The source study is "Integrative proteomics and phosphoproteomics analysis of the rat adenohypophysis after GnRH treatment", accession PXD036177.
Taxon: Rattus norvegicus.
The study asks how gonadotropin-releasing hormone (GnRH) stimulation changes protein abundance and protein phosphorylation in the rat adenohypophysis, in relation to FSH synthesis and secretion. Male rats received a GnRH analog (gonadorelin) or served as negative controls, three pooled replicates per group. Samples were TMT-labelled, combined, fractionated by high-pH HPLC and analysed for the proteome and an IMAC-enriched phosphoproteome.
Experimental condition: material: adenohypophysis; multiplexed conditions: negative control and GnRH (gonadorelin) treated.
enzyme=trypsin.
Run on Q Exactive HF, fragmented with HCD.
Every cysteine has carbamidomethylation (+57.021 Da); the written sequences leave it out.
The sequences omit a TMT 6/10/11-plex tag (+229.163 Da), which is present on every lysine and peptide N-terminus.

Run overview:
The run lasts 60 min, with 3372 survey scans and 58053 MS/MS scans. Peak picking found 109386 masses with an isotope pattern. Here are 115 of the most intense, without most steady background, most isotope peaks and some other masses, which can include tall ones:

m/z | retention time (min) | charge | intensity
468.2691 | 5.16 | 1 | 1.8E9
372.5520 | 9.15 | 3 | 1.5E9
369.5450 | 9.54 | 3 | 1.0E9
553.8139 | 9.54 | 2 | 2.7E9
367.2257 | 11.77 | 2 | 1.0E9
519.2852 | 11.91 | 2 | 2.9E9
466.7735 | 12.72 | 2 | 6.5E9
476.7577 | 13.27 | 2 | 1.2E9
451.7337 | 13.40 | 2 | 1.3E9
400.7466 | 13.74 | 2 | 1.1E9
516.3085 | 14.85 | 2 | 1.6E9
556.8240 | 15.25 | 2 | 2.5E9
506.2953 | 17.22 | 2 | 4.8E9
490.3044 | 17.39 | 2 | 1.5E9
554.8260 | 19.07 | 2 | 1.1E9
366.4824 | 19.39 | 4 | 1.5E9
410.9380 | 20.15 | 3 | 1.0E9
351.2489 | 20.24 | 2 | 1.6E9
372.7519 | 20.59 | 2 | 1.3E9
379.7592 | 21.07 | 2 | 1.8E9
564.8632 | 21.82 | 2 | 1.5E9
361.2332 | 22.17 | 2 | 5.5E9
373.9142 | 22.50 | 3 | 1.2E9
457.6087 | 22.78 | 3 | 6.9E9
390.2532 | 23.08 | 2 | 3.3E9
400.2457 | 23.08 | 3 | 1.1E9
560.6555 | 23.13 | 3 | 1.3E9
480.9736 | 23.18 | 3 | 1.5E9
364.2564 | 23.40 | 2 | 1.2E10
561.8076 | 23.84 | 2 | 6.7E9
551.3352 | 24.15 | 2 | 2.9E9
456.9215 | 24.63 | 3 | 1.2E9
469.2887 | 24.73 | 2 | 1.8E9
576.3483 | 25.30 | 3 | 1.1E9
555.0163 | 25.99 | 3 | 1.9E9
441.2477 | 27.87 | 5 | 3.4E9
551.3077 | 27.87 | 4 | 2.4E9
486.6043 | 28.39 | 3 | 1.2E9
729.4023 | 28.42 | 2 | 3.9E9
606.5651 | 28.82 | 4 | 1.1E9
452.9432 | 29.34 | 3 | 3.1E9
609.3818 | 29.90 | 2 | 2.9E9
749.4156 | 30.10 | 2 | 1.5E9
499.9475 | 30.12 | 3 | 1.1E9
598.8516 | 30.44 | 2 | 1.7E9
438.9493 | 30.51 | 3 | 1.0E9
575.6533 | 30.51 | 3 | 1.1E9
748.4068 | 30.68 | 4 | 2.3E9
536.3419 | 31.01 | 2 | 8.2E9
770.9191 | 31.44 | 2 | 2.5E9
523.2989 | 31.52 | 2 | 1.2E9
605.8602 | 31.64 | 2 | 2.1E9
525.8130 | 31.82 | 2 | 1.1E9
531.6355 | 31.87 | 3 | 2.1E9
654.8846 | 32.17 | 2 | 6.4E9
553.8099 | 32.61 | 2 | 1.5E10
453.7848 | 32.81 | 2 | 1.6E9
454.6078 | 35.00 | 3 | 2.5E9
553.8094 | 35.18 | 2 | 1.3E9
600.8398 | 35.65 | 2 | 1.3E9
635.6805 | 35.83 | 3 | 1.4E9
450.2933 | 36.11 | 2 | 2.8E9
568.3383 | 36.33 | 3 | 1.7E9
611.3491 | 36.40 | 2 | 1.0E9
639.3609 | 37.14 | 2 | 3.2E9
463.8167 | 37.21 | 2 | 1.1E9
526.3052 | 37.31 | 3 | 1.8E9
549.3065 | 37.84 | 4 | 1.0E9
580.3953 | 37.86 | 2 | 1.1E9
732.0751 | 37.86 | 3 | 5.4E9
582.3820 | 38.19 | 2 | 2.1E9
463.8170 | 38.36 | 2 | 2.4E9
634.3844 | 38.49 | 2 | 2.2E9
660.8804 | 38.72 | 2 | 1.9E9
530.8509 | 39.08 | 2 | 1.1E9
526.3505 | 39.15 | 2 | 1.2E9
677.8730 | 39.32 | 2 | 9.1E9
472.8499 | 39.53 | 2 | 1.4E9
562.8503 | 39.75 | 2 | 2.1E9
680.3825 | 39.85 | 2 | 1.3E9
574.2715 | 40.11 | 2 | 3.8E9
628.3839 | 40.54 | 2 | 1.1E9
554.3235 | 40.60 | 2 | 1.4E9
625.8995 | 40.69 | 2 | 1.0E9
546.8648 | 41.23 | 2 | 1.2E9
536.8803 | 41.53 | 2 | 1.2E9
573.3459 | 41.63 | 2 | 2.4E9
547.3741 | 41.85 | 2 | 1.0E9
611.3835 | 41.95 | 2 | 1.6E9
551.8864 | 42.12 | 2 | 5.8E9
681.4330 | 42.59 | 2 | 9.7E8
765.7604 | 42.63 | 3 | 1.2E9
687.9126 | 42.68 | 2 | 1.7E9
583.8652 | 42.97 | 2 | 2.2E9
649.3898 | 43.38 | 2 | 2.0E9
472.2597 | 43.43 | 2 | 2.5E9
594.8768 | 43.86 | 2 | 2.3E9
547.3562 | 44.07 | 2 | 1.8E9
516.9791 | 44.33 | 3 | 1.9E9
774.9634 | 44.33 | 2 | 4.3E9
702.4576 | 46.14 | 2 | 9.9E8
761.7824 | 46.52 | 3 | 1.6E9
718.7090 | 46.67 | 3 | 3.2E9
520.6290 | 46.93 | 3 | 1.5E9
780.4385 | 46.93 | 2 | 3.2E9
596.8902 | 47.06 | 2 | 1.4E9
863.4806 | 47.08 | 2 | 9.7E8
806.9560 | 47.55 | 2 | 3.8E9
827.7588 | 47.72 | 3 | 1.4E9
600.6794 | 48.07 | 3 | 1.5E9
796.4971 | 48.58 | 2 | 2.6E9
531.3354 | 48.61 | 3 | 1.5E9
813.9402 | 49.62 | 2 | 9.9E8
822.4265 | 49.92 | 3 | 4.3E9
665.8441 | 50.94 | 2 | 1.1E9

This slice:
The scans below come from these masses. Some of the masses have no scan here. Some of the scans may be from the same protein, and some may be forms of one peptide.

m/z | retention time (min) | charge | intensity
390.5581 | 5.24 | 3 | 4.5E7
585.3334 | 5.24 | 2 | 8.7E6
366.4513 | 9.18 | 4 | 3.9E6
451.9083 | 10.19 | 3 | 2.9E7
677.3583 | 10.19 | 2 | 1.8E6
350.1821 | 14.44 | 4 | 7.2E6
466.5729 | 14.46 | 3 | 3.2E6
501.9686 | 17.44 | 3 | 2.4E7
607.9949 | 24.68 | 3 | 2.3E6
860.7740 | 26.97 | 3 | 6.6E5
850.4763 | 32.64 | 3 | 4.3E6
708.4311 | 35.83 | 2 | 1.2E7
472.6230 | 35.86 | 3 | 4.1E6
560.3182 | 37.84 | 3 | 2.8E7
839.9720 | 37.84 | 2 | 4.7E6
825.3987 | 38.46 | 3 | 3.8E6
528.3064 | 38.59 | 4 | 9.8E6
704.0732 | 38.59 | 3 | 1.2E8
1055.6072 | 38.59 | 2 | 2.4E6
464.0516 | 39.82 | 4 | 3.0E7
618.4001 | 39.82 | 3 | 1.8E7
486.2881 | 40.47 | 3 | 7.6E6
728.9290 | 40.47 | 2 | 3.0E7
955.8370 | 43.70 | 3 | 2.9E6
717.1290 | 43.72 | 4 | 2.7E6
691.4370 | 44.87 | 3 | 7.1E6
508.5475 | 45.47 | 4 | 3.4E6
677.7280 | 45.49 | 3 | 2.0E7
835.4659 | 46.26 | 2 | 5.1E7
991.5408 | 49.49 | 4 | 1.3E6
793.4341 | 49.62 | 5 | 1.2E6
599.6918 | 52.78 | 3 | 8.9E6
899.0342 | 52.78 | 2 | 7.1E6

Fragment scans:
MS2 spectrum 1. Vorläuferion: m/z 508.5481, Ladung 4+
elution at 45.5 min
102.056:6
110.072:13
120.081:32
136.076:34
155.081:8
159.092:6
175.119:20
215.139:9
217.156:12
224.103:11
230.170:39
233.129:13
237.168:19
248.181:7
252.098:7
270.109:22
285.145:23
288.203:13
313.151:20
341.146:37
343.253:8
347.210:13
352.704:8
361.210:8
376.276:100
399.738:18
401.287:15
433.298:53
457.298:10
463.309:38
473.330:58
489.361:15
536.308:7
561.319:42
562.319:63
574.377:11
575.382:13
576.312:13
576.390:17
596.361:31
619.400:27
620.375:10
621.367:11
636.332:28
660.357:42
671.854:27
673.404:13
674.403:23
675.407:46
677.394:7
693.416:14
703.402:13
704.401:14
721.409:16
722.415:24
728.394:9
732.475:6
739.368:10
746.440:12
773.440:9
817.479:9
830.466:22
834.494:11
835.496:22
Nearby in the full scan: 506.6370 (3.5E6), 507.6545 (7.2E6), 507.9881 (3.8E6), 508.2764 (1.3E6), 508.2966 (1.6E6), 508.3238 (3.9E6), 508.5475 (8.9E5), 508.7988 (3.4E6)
Matches:
  SLRPDPNFDALISK	very likely
Identified fragments: Imm-F 120.081; tag ion 230.170; y1 376.276; b5++ 399.738; y2 463.309; y3 576.390; b9++ 636.332; b10++ 671.854; b11++ 728.394

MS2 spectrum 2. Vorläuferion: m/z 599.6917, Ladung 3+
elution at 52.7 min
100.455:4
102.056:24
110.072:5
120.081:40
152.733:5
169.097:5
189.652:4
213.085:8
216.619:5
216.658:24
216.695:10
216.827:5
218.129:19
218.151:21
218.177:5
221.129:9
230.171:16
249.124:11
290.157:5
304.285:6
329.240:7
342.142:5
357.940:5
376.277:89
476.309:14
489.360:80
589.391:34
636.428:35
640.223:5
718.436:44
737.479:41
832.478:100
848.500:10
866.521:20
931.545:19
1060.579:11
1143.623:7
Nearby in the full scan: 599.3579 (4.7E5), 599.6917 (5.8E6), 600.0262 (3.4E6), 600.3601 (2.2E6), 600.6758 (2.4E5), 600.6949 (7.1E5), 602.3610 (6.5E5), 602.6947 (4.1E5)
Matches:
  VFLENVETFIK	near certain
Identified fragments: Imm-E 102.056; Imm-F 120.081; internal-TF-CO 221.129; tag ion 230.171; internal-TF 249.124; b1 329.240; y1 376.277; b2 476.309; y2 489.360; b3 589.391; y3 636.428; b4 718.436; y4 737.479; b5 832.478; y5-H2O 848.500; y5 866.521; b6 931.545; b7 1060.579; b8-H2O 1143.623

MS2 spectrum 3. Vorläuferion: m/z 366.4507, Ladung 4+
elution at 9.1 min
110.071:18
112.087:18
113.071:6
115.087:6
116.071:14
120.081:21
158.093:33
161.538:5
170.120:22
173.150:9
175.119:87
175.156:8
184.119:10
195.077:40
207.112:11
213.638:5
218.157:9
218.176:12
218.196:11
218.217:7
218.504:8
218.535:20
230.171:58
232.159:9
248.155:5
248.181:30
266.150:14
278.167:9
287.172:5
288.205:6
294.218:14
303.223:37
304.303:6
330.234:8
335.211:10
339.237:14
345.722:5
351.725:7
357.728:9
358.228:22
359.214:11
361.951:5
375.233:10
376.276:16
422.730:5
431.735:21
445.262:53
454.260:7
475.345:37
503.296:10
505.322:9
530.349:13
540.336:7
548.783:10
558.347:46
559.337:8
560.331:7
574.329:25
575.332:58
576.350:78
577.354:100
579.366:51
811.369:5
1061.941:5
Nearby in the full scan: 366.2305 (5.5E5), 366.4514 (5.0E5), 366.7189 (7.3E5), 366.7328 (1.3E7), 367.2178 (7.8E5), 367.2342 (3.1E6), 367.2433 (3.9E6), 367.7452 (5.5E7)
Matches: unidentified

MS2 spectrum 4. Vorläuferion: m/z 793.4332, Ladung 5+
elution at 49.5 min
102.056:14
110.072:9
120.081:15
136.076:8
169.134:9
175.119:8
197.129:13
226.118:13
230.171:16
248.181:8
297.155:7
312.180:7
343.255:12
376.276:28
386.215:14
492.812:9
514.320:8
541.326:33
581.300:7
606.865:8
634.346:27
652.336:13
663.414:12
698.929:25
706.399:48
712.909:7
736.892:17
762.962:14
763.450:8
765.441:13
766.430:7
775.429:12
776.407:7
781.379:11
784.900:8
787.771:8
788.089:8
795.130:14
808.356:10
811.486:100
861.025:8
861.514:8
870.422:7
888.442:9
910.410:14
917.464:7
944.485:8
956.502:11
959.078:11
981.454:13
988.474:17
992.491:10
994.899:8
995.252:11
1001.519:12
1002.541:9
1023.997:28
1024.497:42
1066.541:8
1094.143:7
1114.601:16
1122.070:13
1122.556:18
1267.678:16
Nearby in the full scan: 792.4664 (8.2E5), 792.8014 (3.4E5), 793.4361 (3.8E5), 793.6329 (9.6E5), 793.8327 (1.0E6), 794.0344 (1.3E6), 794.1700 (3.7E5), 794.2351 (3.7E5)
Matches:
  M(+15.99)GFAEEAPYDAIHVGAAAPVVPQALIDQLKPGGR	near certain
Identified fragments: Imm-E 102.056; Imm-H 110.072; Imm-F 120.081; Imm-Y 136.076; internal-PV-CO 169.134; y1 175.119; internal-PV 197.129; internal-PQ 226.118; tag ion 230.171; internal-PQA 297.155; y4 386.215; y7++ 492.812; y13+++ 541.326; b3 581.300; y9++ 606.865; b4 652.336; y10++ 663.414; y11++ 698.929; y12++ 762.962; b5 781.379; y13++ 811.486; y14++ 861.025; b6 910.410; b7-CH4SO 917.464; y16++ 959.078; b7 981.454; b17++ 988.474; y27+++ 994.899; b18++ 1023.997; b18++ iso1 1024.497; y20++ 1094.143; b20++ 1122.070

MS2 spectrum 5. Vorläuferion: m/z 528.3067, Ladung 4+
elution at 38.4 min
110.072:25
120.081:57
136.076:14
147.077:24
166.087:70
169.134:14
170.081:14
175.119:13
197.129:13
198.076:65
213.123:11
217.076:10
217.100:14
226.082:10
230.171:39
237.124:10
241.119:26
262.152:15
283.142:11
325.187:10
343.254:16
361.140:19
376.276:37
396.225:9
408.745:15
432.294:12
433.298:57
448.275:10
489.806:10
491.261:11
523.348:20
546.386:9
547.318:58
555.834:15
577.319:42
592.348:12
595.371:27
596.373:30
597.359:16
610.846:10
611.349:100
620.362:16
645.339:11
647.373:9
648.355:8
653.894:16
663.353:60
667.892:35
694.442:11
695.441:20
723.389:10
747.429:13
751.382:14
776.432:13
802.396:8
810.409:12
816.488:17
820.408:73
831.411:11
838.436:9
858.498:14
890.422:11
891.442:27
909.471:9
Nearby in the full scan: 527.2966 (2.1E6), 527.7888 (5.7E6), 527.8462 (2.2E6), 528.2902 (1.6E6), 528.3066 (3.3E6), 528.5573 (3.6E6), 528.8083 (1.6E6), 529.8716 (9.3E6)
Matches:
  LYKDDQLLDDGK	near certain
Identified fragments: Imm-Y 136.076; tag ion 230.171; b1 343.254; y1 376.276; b3++ 432.294; y2 433.298; b4++ 489.806; b5++ 547.318; b6++ 611.349; y4-H2O 645.339; y4 663.353; b7++ 667.892; internal-YKDD 751.382; y5 776.432

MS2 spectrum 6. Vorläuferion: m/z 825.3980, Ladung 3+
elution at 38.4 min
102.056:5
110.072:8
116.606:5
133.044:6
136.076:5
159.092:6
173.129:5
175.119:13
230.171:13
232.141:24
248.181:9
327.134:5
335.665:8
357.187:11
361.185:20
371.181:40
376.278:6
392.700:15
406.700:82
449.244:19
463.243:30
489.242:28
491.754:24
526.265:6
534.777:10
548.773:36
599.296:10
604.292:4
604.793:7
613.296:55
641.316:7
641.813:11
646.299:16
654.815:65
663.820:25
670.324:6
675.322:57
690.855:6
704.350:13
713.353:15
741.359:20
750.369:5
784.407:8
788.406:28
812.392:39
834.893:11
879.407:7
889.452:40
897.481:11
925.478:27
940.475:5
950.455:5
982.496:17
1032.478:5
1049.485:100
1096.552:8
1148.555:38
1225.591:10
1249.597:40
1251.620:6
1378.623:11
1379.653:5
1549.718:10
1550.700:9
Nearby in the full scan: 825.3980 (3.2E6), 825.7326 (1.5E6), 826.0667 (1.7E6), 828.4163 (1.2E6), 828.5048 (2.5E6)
Matches:
  HCE(+14.02)AALGNETVCTLWQEGR	very likely
Identified fragments: Imm-E 102.056; Imm-H 110.072; Imm-C(cam) 133.044; Imm-W 159.092; y1 175.119; tag ion 230.171; y2 232.141; b3++ 335.665; y3 361.185; b4++ 371.181; b5++ 406.700; b6++ 463.243; y4 489.242; b7++ 491.754; b8++ 548.773; b9-H2O++ 604.292; b9-H2O++ iso1 604.793; b9++ 613.296; b10-H2O++ 654.815; b10++ 663.820; b3 670.324; y5 675.322; b11-H2O++ 704.350; b11++ 713.353; b4 741.359; y6 788.406; b5 812.392; b13-H2O++ 834.893; y7 889.452; a6 897.481; b6 925.478; b7 982.496; y8 1049.485; b8 1096.552; y9 1148.555; b9 1225.591; y10 1249.597; y13 1549.718

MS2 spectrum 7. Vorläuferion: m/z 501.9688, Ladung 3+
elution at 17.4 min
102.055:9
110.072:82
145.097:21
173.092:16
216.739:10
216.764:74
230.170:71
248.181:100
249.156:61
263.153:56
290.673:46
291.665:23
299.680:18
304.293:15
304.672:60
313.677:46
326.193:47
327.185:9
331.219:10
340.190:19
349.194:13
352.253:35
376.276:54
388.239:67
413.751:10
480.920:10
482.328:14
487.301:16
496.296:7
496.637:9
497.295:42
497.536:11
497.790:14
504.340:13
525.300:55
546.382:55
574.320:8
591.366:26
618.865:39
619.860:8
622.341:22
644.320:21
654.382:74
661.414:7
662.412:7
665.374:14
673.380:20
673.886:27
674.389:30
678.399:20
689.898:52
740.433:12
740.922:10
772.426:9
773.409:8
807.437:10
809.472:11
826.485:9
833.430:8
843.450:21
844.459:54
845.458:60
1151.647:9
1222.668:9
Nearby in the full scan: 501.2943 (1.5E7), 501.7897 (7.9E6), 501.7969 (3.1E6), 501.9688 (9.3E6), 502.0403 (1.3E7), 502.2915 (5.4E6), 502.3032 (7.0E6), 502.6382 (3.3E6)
Matches:
  RLPTESSQK	very likely
Identified fragments: Imm-E 102.055; tag ion 230.170; y1 376.276; b5++ 413.751; b2-NH3 482.328; y2-NH3 487.301; parent-NH3+++ 496.296; y2 504.340; y3 591.366; y4 678.399; y5 807.437; b5-NH3 809.472; b5 826.485

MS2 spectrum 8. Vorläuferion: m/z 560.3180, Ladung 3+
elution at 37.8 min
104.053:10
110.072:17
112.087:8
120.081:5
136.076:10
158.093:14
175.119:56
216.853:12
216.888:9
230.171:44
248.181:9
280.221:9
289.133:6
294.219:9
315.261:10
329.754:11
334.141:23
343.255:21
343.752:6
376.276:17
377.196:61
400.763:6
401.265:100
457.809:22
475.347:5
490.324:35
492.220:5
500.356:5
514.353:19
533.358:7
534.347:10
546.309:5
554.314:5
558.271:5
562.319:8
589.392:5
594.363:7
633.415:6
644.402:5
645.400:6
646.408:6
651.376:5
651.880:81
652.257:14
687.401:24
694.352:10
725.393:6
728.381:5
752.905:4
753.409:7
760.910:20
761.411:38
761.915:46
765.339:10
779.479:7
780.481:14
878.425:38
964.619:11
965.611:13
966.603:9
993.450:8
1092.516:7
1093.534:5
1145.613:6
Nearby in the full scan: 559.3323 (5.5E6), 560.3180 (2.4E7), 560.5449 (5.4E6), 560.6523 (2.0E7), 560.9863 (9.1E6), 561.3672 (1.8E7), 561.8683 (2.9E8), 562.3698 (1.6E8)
Matches:
  KVDLICDAMR	near certain
Identified fragments: Imm-M 104.053; Imm-R-NH3 112.087; y1-NH3 158.093; y1 175.119; tag ion 230.171; y2-NH3 289.133; b1++ 294.219; b2++ 343.752; y3 377.196; b3++ 401.265; b4++ 457.809; y4 492.220; b5++ 514.353; parent-H2O+++ 554.314; b6++ 594.363; b7++ 651.880; y5 652.257; b8++ 687.401; y6 765.339; y7 878.425; y8 993.450; y9 1092.516

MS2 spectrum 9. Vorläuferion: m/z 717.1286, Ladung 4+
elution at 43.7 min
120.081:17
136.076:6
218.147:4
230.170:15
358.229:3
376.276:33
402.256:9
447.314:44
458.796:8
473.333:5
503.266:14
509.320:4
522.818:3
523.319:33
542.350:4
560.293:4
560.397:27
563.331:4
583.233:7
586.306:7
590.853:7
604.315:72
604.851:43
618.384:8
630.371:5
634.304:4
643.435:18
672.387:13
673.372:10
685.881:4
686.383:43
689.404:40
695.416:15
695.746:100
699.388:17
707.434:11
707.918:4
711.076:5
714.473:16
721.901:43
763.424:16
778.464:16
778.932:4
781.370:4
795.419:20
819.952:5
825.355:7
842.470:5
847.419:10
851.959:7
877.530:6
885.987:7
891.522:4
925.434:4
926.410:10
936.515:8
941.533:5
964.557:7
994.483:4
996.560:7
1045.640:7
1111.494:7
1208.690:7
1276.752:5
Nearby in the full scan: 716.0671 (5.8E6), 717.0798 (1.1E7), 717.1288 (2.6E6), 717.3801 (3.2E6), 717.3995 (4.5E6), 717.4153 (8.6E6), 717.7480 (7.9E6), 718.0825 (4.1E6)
Matches:
  TLGECGFTSQTARPQAPATVGLAFR	very likely
Identified fragments: Imm-F 120.081; tag ion 230.170; a3 473.333; y5 563.331; b4 630.371; y16++ 842.470; b6 847.419; y17++ 885.987; y18++ 936.515; b7 994.483
Further peaks fit a co-eluting peptide: KSEIEYYAM(+15.99)LAK (3+), giving y1 376.276; y2 447.314; y3 560.397; y4 707.434; y6 941.533; b6 1208.690

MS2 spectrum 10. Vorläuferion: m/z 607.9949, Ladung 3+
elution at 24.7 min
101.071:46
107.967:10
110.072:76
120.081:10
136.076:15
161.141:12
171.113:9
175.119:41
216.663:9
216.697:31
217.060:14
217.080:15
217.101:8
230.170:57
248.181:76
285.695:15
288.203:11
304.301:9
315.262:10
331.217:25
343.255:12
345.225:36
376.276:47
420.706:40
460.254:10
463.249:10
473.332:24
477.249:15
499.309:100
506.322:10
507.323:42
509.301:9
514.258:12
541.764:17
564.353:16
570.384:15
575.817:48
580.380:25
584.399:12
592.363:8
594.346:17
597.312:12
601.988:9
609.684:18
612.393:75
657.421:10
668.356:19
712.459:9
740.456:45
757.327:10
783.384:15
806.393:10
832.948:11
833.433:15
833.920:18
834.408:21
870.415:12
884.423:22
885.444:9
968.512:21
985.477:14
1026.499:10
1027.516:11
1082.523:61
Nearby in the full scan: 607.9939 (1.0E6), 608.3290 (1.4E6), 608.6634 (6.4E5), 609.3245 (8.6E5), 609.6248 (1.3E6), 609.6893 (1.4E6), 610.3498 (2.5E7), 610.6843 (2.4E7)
Matches:
  TPALQPTTDAHN(+0.98)GLR	near certain
Identified fragments: Imm-Q 101.071; Imm-H 110.072; y1 175.119; tag ion 230.170; y2 288.203; b1 331.217; y3 345.225; y4 460.254; b3 499.309; y10++ 541.764; a4 584.399; y5 597.312; parent-H2O+++ 601.988; b4 612.393; a5 712.459; b5 740.456; y8 884.423; y9 985.477; y10 1082.523

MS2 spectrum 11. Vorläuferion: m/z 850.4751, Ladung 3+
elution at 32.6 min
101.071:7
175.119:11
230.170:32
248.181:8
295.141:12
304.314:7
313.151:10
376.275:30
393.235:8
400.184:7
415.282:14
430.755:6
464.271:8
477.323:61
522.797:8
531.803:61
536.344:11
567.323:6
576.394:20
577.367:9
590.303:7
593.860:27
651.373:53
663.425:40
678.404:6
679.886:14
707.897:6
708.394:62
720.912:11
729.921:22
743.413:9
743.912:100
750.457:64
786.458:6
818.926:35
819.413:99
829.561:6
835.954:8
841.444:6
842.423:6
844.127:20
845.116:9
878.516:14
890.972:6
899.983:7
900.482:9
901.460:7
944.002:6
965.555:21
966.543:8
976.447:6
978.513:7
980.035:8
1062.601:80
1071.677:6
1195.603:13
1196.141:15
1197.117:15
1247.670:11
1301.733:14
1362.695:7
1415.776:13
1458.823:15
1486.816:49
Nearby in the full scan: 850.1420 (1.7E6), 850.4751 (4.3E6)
Matches:
  KLELEDN(+0.98)GGAPSQSSVTK picked at isotope +1	very likely
Identified fragments: Imm-Q 101.071; tag ion 230.170; internal-PSQ-H2O 295.141; internal-PSQ 313.151; y1 376.275; internal-PSQS 400.184; b3++ 415.282; y6-H2O++ 430.755; y2 477.323; y8-H2O++ 522.797; y8++ 531.803; b5++ 536.344; y9++ 567.323; y3 576.394; b6++ 593.860; b7++ 651.373; y4 663.425; b8++ 679.886; b9++ 708.394; b10++ 743.912; y5 750.457; b3 829.561; b12++ 835.954; y6 878.516; b13-H2O++ 890.972; b13++ 899.983; b13++ iso1 900.482; y7 965.555; y8 1062.601; b5 1071.677; y11 1247.670; b7 1301.733; b9 1415.776; a10 1458.823; b10 1486.816

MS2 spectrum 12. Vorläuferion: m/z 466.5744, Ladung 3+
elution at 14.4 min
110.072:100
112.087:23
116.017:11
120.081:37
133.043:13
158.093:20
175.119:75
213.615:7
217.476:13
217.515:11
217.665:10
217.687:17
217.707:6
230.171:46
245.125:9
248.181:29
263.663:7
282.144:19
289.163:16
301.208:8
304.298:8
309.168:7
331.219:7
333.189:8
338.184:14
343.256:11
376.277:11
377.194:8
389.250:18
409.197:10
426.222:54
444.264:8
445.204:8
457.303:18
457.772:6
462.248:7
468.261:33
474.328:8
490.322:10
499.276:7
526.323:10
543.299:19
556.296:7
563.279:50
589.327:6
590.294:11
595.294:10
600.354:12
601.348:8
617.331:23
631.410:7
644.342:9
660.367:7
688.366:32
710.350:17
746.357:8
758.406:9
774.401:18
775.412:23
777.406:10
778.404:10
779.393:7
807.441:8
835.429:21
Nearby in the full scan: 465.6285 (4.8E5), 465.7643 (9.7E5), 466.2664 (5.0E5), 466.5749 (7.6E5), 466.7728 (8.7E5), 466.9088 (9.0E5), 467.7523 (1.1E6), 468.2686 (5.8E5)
Matches:
  LNCAFHHNR	near certain
Identified fragments: Imm-H 110.072; Imm-R-NH3 112.087; Imm-F 120.081; Imm-C(cam) 133.043; y1-NH3 158.093; y1 175.119; y3++ 213.615; tag ion 230.171; y4++ 282.144; y2 289.163; b1 343.256; y3-NH3 409.197; y3 426.222; y4 563.279; b3 617.331; a4 660.367; b4 688.366; y5 710.350; a5 807.441; b5 835.429

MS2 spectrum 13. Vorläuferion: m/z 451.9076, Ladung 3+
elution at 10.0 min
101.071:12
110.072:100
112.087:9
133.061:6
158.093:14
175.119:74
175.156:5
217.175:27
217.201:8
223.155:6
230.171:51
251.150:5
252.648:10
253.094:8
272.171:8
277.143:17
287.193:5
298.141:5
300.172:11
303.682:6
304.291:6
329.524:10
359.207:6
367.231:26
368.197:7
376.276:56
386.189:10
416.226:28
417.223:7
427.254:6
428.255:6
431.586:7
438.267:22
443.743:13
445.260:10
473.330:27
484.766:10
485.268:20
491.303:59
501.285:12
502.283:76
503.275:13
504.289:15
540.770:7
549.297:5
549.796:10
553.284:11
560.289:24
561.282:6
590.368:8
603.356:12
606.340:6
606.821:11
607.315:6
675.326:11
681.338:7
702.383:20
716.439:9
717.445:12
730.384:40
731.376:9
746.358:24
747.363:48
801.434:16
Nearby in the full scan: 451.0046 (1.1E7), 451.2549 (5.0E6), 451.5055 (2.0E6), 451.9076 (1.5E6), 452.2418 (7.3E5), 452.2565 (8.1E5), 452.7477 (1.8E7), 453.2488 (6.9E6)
Matches:
  ESNLGAHGPSR	near certain
Identified fragments: Imm-H 110.072; Imm-R-NH3 112.087; y1-NH3 158.093; y1 175.119; tag ion 230.171; y5++ 277.143; b1 359.207; y4 416.226; y5 553.284; b3 560.289; y7 681.338; b5 730.384; b6 801.434

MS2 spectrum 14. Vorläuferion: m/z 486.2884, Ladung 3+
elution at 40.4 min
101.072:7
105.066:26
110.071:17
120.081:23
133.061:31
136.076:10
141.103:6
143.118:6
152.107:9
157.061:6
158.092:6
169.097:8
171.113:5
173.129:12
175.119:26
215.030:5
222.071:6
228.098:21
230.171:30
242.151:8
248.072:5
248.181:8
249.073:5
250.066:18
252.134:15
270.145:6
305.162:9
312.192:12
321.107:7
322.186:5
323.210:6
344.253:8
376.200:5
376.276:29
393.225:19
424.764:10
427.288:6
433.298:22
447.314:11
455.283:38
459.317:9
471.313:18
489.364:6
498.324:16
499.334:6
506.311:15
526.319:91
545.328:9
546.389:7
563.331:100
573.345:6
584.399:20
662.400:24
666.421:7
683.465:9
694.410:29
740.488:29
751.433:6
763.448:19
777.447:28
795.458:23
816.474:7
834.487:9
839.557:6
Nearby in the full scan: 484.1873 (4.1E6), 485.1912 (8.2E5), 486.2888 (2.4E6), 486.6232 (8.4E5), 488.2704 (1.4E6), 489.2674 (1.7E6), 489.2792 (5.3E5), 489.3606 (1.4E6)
Matches:
  PQAPATVGLAFR	near certain
Identified fragments: Imm-Q 101.072; Imm-F 120.081; internal-AP-CO 141.103; internal-GL-CO 143.118; y1-NH3 158.092; internal-AP 169.097; internal-GL 171.113; y1 175.119; tag ion 230.171; internal-GLA 242.151; internal-PAT-H2O 252.134; internal-PAT 270.145; y2-NH3 305.162; y2 322.186; y3-NH3 376.200; y3 393.225; a2 427.288; b2 455.283; a3 498.324; y4 506.311; b3 526.319; y5 563.331; y6 662.400; b5 694.410; y7 763.448; b6-H2O 777.447; b6 795.458; y8-H2O 816.474; y8 834.487

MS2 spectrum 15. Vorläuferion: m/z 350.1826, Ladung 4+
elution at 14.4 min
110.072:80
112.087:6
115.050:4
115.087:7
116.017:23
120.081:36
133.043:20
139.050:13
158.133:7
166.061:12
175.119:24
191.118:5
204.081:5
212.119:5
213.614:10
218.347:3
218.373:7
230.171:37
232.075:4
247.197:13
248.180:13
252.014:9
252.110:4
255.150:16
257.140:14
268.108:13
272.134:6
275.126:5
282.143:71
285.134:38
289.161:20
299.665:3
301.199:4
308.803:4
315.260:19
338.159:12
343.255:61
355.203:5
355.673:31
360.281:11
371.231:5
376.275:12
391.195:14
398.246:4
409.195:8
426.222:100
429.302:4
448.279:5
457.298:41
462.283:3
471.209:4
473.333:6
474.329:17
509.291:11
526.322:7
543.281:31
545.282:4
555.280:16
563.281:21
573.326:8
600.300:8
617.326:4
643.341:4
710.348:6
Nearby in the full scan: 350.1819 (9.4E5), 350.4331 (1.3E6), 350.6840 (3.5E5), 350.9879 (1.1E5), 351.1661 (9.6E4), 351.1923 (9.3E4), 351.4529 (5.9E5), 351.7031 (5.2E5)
Same neutral mass as scan 12, at another charge and at about the same time. Recurring here: scan 12's b3, y1, y2, y3, y3++, y4, y4++ and y5.
Matches:
  LNCAFHHNR	near certain
Identified fragments: Imm-H 110.072; Imm-R-NH3 112.087; Imm-F 120.081; Imm-C(cam) 133.043; y1 175.119; internal-CA-CO 204.081; y3++ 213.614; tag ion 230.171; internal-CA 232.075; internal-HN 252.110; internal-FH-CO 257.140; y2-NH3 272.134; internal-HH 275.126; y4++ 282.143; internal-FH 285.134; y2 289.161; a1 315.260; b1 343.255; y6++ 391.195; y3-NH3 409.195; y3 426.222; a2 429.302; b2 457.298; y7++ 471.209; b7++ 555.280; y4 563.281; b3-NH3 600.300; b3 617.326; y5 710.348

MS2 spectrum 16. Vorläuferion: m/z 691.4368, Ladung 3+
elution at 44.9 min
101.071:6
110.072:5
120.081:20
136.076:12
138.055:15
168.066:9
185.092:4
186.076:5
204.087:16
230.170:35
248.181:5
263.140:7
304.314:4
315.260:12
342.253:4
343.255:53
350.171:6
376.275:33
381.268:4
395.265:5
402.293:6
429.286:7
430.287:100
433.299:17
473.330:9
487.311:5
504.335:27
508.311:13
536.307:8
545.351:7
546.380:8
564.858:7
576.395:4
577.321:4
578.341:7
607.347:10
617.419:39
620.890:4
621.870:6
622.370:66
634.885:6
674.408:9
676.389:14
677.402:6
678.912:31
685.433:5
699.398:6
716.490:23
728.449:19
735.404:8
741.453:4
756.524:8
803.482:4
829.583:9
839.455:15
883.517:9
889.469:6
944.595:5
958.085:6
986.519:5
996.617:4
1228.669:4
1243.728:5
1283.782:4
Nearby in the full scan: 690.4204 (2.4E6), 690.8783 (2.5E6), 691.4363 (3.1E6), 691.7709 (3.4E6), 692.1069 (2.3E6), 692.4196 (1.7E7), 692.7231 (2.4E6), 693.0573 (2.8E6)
Matches:
  KTTPELDIVLQK	near certain
Identified fragments: Imm-Q 101.071; tag ion 230.170; y1 376.275; b3++ 395.265; y2-NH3 487.311; y2 504.335; b5++ 508.311; b6++ 564.858; y3 617.419; b7++ 622.370; b8++ 678.912; parent-H2O+++ 685.433; y4 716.490; b9++ 728.449; y5 829.583; y6 944.595; b7 1243.728; y9 1283.782

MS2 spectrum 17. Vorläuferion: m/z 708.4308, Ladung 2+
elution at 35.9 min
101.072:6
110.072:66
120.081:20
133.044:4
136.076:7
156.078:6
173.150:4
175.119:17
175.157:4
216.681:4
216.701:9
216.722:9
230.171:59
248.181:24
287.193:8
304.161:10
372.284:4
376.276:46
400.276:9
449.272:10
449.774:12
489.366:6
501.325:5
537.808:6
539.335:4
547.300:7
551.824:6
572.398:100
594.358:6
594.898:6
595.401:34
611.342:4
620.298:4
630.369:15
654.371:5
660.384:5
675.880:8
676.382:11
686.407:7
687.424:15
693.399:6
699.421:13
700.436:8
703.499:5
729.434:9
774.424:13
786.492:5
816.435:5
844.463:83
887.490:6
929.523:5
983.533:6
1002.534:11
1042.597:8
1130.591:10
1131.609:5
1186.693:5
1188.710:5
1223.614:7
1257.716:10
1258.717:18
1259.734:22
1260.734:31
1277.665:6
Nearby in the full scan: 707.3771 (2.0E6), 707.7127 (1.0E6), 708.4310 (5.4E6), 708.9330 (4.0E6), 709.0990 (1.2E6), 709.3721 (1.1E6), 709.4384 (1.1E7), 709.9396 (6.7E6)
Matches:
  GLTEVDPVK	near certain
Identified fragments: tag ion 230.171; b1 287.193; a2 372.284; y1 376.276; b2 400.276; b3 501.325; y3 572.398; b4 630.369; y4 687.424; parent-H2O++ 699.421; b5 729.434; y5 786.492; b6 844.463

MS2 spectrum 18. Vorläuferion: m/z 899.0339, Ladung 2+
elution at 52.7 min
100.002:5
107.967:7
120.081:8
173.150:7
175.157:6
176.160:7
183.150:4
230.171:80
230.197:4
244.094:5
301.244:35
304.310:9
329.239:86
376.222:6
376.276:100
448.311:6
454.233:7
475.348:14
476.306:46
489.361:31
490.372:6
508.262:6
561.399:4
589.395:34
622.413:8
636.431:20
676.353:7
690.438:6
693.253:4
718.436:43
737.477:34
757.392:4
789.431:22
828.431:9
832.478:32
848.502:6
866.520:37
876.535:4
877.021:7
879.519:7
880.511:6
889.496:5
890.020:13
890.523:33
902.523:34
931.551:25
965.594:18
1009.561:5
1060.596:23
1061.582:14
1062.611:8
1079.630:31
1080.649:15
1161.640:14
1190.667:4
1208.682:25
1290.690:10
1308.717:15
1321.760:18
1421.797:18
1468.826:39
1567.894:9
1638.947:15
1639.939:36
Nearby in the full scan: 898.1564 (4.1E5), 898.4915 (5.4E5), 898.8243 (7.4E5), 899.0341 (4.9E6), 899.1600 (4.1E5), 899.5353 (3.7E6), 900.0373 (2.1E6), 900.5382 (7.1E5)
The same neutral mass as scan 2, in a different charge state and at about the same time. Recurring here: that scan's b5, b6, b7, y1, y2, y3, y4 and y5.
Matches:
  VFLENVETFIK	near certain
Identified fragments: Imm-F 120.081; tag ion 230.171; internal-EN 244.094; a1 301.244; b1 329.239; y1 376.276; a2 448.311; b2 476.306; y2 489.361; a3 561.399; b3 589.395; y3 636.431; a4 690.438; b4 718.436; y4 737.477; b5 832.478; y5-H2O 848.502; y5 866.520; parent-H2O++ 890.020; parent-NH3++ 890.523; b6 931.551; y6 965.594; b7 1060.596; y7-NH3 1062.611; y7 1079.630; b8 1161.640; y8-H2O 1190.667; y8 1208.682; b9-H2O 1290.690; b9 1308.717; y9 1321.760; b10 1421.797; y10 1468.826

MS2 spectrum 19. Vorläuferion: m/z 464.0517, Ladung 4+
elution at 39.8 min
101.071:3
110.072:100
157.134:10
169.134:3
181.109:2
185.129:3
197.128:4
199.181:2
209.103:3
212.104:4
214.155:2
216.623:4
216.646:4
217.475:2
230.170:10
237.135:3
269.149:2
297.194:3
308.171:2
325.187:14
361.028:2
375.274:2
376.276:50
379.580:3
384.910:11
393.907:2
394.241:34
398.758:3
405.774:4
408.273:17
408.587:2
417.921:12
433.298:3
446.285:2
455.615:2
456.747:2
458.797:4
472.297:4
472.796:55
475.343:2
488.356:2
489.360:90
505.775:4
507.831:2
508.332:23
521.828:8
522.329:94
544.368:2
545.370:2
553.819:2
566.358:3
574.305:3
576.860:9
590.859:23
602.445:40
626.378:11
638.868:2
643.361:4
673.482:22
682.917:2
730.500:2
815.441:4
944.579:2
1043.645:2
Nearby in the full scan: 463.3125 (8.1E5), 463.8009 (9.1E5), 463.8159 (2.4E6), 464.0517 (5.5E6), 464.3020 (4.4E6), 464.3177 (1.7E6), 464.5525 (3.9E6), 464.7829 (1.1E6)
Matches:
  LKDEVHAILK	near certain
Identified fragments: Imm-H 110.072; internal-AI-CO 157.134; internal-HA-CO 181.109; internal-AI 185.129; internal-HA 209.103; tag ion 230.170; internal-VH 237.135; internal-VHA 308.171; y1 376.276; b6+++ 394.241; y5++ 405.774; b3++ 408.273; b7+++ 417.921; b8+++ 455.615; b4++ 472.796; y2 489.360; b5++ 522.329; b6++ 590.859; y3 602.445; b7++ 626.378; y4 673.482; b8++ 682.917; b4 944.579; b5 1043.645

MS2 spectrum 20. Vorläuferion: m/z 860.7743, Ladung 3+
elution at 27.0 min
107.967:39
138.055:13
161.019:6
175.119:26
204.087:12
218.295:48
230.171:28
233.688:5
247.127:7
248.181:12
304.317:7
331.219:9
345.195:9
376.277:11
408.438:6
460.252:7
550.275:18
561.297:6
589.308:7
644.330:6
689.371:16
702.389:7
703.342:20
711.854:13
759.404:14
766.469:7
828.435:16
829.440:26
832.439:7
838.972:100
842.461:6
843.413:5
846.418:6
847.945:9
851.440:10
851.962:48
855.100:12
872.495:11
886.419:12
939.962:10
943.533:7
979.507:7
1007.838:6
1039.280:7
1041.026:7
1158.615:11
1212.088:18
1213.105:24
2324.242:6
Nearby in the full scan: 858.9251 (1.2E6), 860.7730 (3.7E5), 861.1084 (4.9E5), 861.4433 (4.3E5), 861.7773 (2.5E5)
Matches:
  TEELGLASQPPEGRPCQPQTR	near certain
Identified fragments: y1 175.119; tag ion 230.171; b1 331.219; b2 460.252; y9++ 550.275; b3 589.308; b4 702.389; y12-NH3++ 703.342; y12++ 711.854; b5 759.404; b14++ 847.945; parent-NH3+++ 855.100; b6 872.495; y7 886.419; y17++ 939.962; b7 943.533; b9 1158.615

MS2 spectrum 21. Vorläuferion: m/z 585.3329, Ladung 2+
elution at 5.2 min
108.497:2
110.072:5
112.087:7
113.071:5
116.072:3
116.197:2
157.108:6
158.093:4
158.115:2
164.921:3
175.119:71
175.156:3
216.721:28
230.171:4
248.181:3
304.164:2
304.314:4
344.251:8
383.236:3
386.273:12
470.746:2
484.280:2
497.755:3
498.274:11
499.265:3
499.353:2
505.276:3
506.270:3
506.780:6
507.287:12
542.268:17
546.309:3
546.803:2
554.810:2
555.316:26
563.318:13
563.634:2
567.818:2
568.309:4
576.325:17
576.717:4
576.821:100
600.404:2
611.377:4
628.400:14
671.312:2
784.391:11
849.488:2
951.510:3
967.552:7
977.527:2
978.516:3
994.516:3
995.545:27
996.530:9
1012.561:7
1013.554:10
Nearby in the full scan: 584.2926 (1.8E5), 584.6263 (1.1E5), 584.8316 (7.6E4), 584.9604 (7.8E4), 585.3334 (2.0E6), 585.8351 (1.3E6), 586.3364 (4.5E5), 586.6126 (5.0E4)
Matches:
  RLEHTER	near certain
Identified fragments: Imm-H 110.072; Imm-R-NH3 112.087; y1-H2O 157.108; y1-NH3 158.093; y1 175.119; tag ion 230.171; y2 304.164; b4++ 383.236; b1 386.273; b6++ 498.274; b2 499.353; y4 542.268; parent-H2O++ 576.325; parent-NH3++ 576.821; a3 600.404; b3-NH3 611.377; b3 628.400; y5 671.312; y6 784.391; b5-NH3 849.488; a6 967.552; b6-H2O 977.527; b6-NH3 978.516; b6 995.545

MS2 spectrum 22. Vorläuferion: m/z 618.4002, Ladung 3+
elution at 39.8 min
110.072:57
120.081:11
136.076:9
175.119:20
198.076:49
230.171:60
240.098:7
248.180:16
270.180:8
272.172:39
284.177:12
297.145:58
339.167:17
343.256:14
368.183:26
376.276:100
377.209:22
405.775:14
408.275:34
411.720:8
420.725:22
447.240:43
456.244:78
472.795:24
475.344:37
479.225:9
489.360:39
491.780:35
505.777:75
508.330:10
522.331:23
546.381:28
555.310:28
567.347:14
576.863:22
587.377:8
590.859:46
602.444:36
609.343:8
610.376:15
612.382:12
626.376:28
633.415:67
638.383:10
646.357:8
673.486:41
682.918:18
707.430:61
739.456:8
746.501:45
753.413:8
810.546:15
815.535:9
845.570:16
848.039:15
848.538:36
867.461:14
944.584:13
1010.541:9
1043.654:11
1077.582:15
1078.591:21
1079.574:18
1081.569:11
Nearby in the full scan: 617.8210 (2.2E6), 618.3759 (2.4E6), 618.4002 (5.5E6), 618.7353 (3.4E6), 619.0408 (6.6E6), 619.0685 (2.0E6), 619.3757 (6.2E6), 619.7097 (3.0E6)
Same neutral mass as scan 19, in a different charge state and at about the same time. Recurring here: scan 19's b6++, b7++, b8++, y1, y2, y3, y4 and y5++.
Matches:
  LKDEVHAILK	near certain
Identified fragments: Imm-H 110.072; tag ion 230.171; b1 343.256; y1 376.276; y5++ 405.775; b3++ 408.275; b4++ 472.795; y2 489.360; b5++ 522.331; b6++ 590.859; y3 602.444; b7++ 626.376; y4 673.486; b8++ 682.918; b9++ 739.456; y5 810.546; b3 815.535; b4 944.584; b5 1043.654

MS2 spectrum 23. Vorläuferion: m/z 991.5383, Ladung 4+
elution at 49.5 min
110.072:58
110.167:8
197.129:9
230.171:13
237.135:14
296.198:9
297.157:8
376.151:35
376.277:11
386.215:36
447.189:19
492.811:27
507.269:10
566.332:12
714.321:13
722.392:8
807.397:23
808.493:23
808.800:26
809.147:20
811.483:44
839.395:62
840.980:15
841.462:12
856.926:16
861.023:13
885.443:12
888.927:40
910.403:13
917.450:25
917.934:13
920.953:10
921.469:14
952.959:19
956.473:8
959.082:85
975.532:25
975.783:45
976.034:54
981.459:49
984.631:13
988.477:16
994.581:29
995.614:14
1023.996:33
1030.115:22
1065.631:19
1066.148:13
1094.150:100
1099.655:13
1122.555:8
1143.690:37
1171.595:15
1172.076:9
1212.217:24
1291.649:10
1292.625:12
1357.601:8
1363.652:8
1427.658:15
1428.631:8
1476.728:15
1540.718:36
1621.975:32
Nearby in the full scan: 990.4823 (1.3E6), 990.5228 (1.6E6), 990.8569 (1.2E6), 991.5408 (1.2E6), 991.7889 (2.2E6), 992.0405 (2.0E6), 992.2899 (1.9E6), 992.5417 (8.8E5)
The same neutral mass as scan 4, in a different charge state and at about the same time. Shared peaks include scan 4's b17++, b18++, y4, y7++, y13++, y14++, y16++ and y20++.
Matches:
  M(+15.99)GFAEEAPYDAIHVGAAAPVVPQALIDQLKPGGR	very likely
Identified fragments: Imm-H 110.072; internal-PV 197.129; tag ion 230.171; internal-HV 237.135; internal-PVV 296.198; internal-PQA 297.157; internal-PYD 376.151; y4 386.215; internal-APYD 447.189; y7++ 492.811; y13++ 811.483; b13++ 839.395; y14++ 861.023; b14++ 888.927; b6 910.403; b15++ 917.450; b16++ 952.959; y16++ 959.082; b7 981.459; y7 984.631; b17++ 988.477; y17++ 994.581; b18++ 1023.996; y18++ 1030.115; y19++ 1065.631; y20++ 1094.150; y8 1099.655; y21++ 1143.690; b21++ 1171.595; y22++ 1212.217; b11 1427.658; b12-CH4SO 1476.728; b12 1540.718; y13 1621.975

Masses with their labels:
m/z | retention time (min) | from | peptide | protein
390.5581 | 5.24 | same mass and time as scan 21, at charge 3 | RLEHTER | Raver1
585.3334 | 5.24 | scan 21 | RLEHTER | Raver1
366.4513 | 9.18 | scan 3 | unassigned | -
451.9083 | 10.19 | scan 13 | ESNLGAHGPSR | Raver1
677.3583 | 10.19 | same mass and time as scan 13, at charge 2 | ESNLGAHGPSR | Raver1
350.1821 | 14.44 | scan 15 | LNCAFHHNR | Zc3h11a
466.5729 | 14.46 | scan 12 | LNCAFHHNR | Zc3h11a
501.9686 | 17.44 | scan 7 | RLPTESSQK | Zc3h11a
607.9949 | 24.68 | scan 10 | TPALQPTTDAHN(+0.98)GLR | Zc3h11a
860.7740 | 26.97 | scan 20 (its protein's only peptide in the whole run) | TEELGLASQPPEGRPCQPQTR | Rai1 (rests on one peptide)
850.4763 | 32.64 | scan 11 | KLELEDN(+0.98)GGAPSQSSVTK picked at isotope +1 | Zc3h11a
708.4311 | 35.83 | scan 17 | GLTEVDPVK | Elp1
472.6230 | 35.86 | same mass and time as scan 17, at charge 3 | GLTEVDPVK | Elp1
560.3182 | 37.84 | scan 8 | KVDLICDAMR | Elp1
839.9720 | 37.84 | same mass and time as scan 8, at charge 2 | KVDLICDAMR | Elp1
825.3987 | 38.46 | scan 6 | HCE(+14.02)AALGNETVCTLWQEGR | Zc3h11a
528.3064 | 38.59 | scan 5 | LYKDDQLLDDGK | Elob
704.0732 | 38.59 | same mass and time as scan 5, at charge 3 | LYKDDQLLDDGK | Elob
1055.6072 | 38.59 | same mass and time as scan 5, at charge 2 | LYKDDQLLDDGK | Elob
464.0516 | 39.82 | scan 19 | LKDEVHAILK | Elp1
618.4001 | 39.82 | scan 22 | LKDEVHAILK | Elp1
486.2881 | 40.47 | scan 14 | PQAPATVGLAFR | Elob
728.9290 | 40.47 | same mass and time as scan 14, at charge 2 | PQAPATVGLAFR | Elob
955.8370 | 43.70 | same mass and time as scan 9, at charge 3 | TLGECGFTSQTARPQAPATVGLAFR | Elob
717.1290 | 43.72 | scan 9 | TLGECGFTSQTARPQAPATVGLAFR | Elob
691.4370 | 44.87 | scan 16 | KTTPELDIVLQK | Elp1
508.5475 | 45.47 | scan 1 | SLRPDPNFDALISK | Rnf2 (or a close relative)
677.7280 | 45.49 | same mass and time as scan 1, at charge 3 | SLRPDPNFDALISK | Rnf2 (or a close relative)
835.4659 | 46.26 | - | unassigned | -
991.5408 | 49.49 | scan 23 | M(+15.99)GFAEEAPYDAIHVGAAAPVVPQALIDQLKPGGR | Pcmt1
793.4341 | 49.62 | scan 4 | M(+15.99)GFAEEAPYDAIHVGAAAPVVPQALIDQLKPGGR | Pcmt1
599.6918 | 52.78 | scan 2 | VFLENVETFIK | Elp1
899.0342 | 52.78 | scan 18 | VFLENVETFIK | Elp1

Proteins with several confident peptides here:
- Scans 2, 8, 16, 17, 18, 19 and 22: 5 peptides of Elongator complex protein 1 (Elp1, Q8VHU4). These scans cover residues 40-48, 761-771, 814-823, 845-856 and 1231-1240 of its 1331 residues.
- Scans 5, 9 and 14: 3 peptides of Elongin-B (Elob, P62870). These scans cover residues 44-80 of its 118 residues.
- Scans 6, 7, 10, 11, 12 and 15: 5 peptides of C3H1-type domain-containing protein (Zc3h11a, A0ABK0LL44). These scans cover residues 26-44, 78-86, 193-207, 512-529 and 608-616 of its 807 residues.
- Scans 13 and 21: 2 peptides of Ribonucleoprotein PTB-binding 1 (Raver1, Q5XI28). These scans cover residues 47-53 and 612-622 of its 748 residues.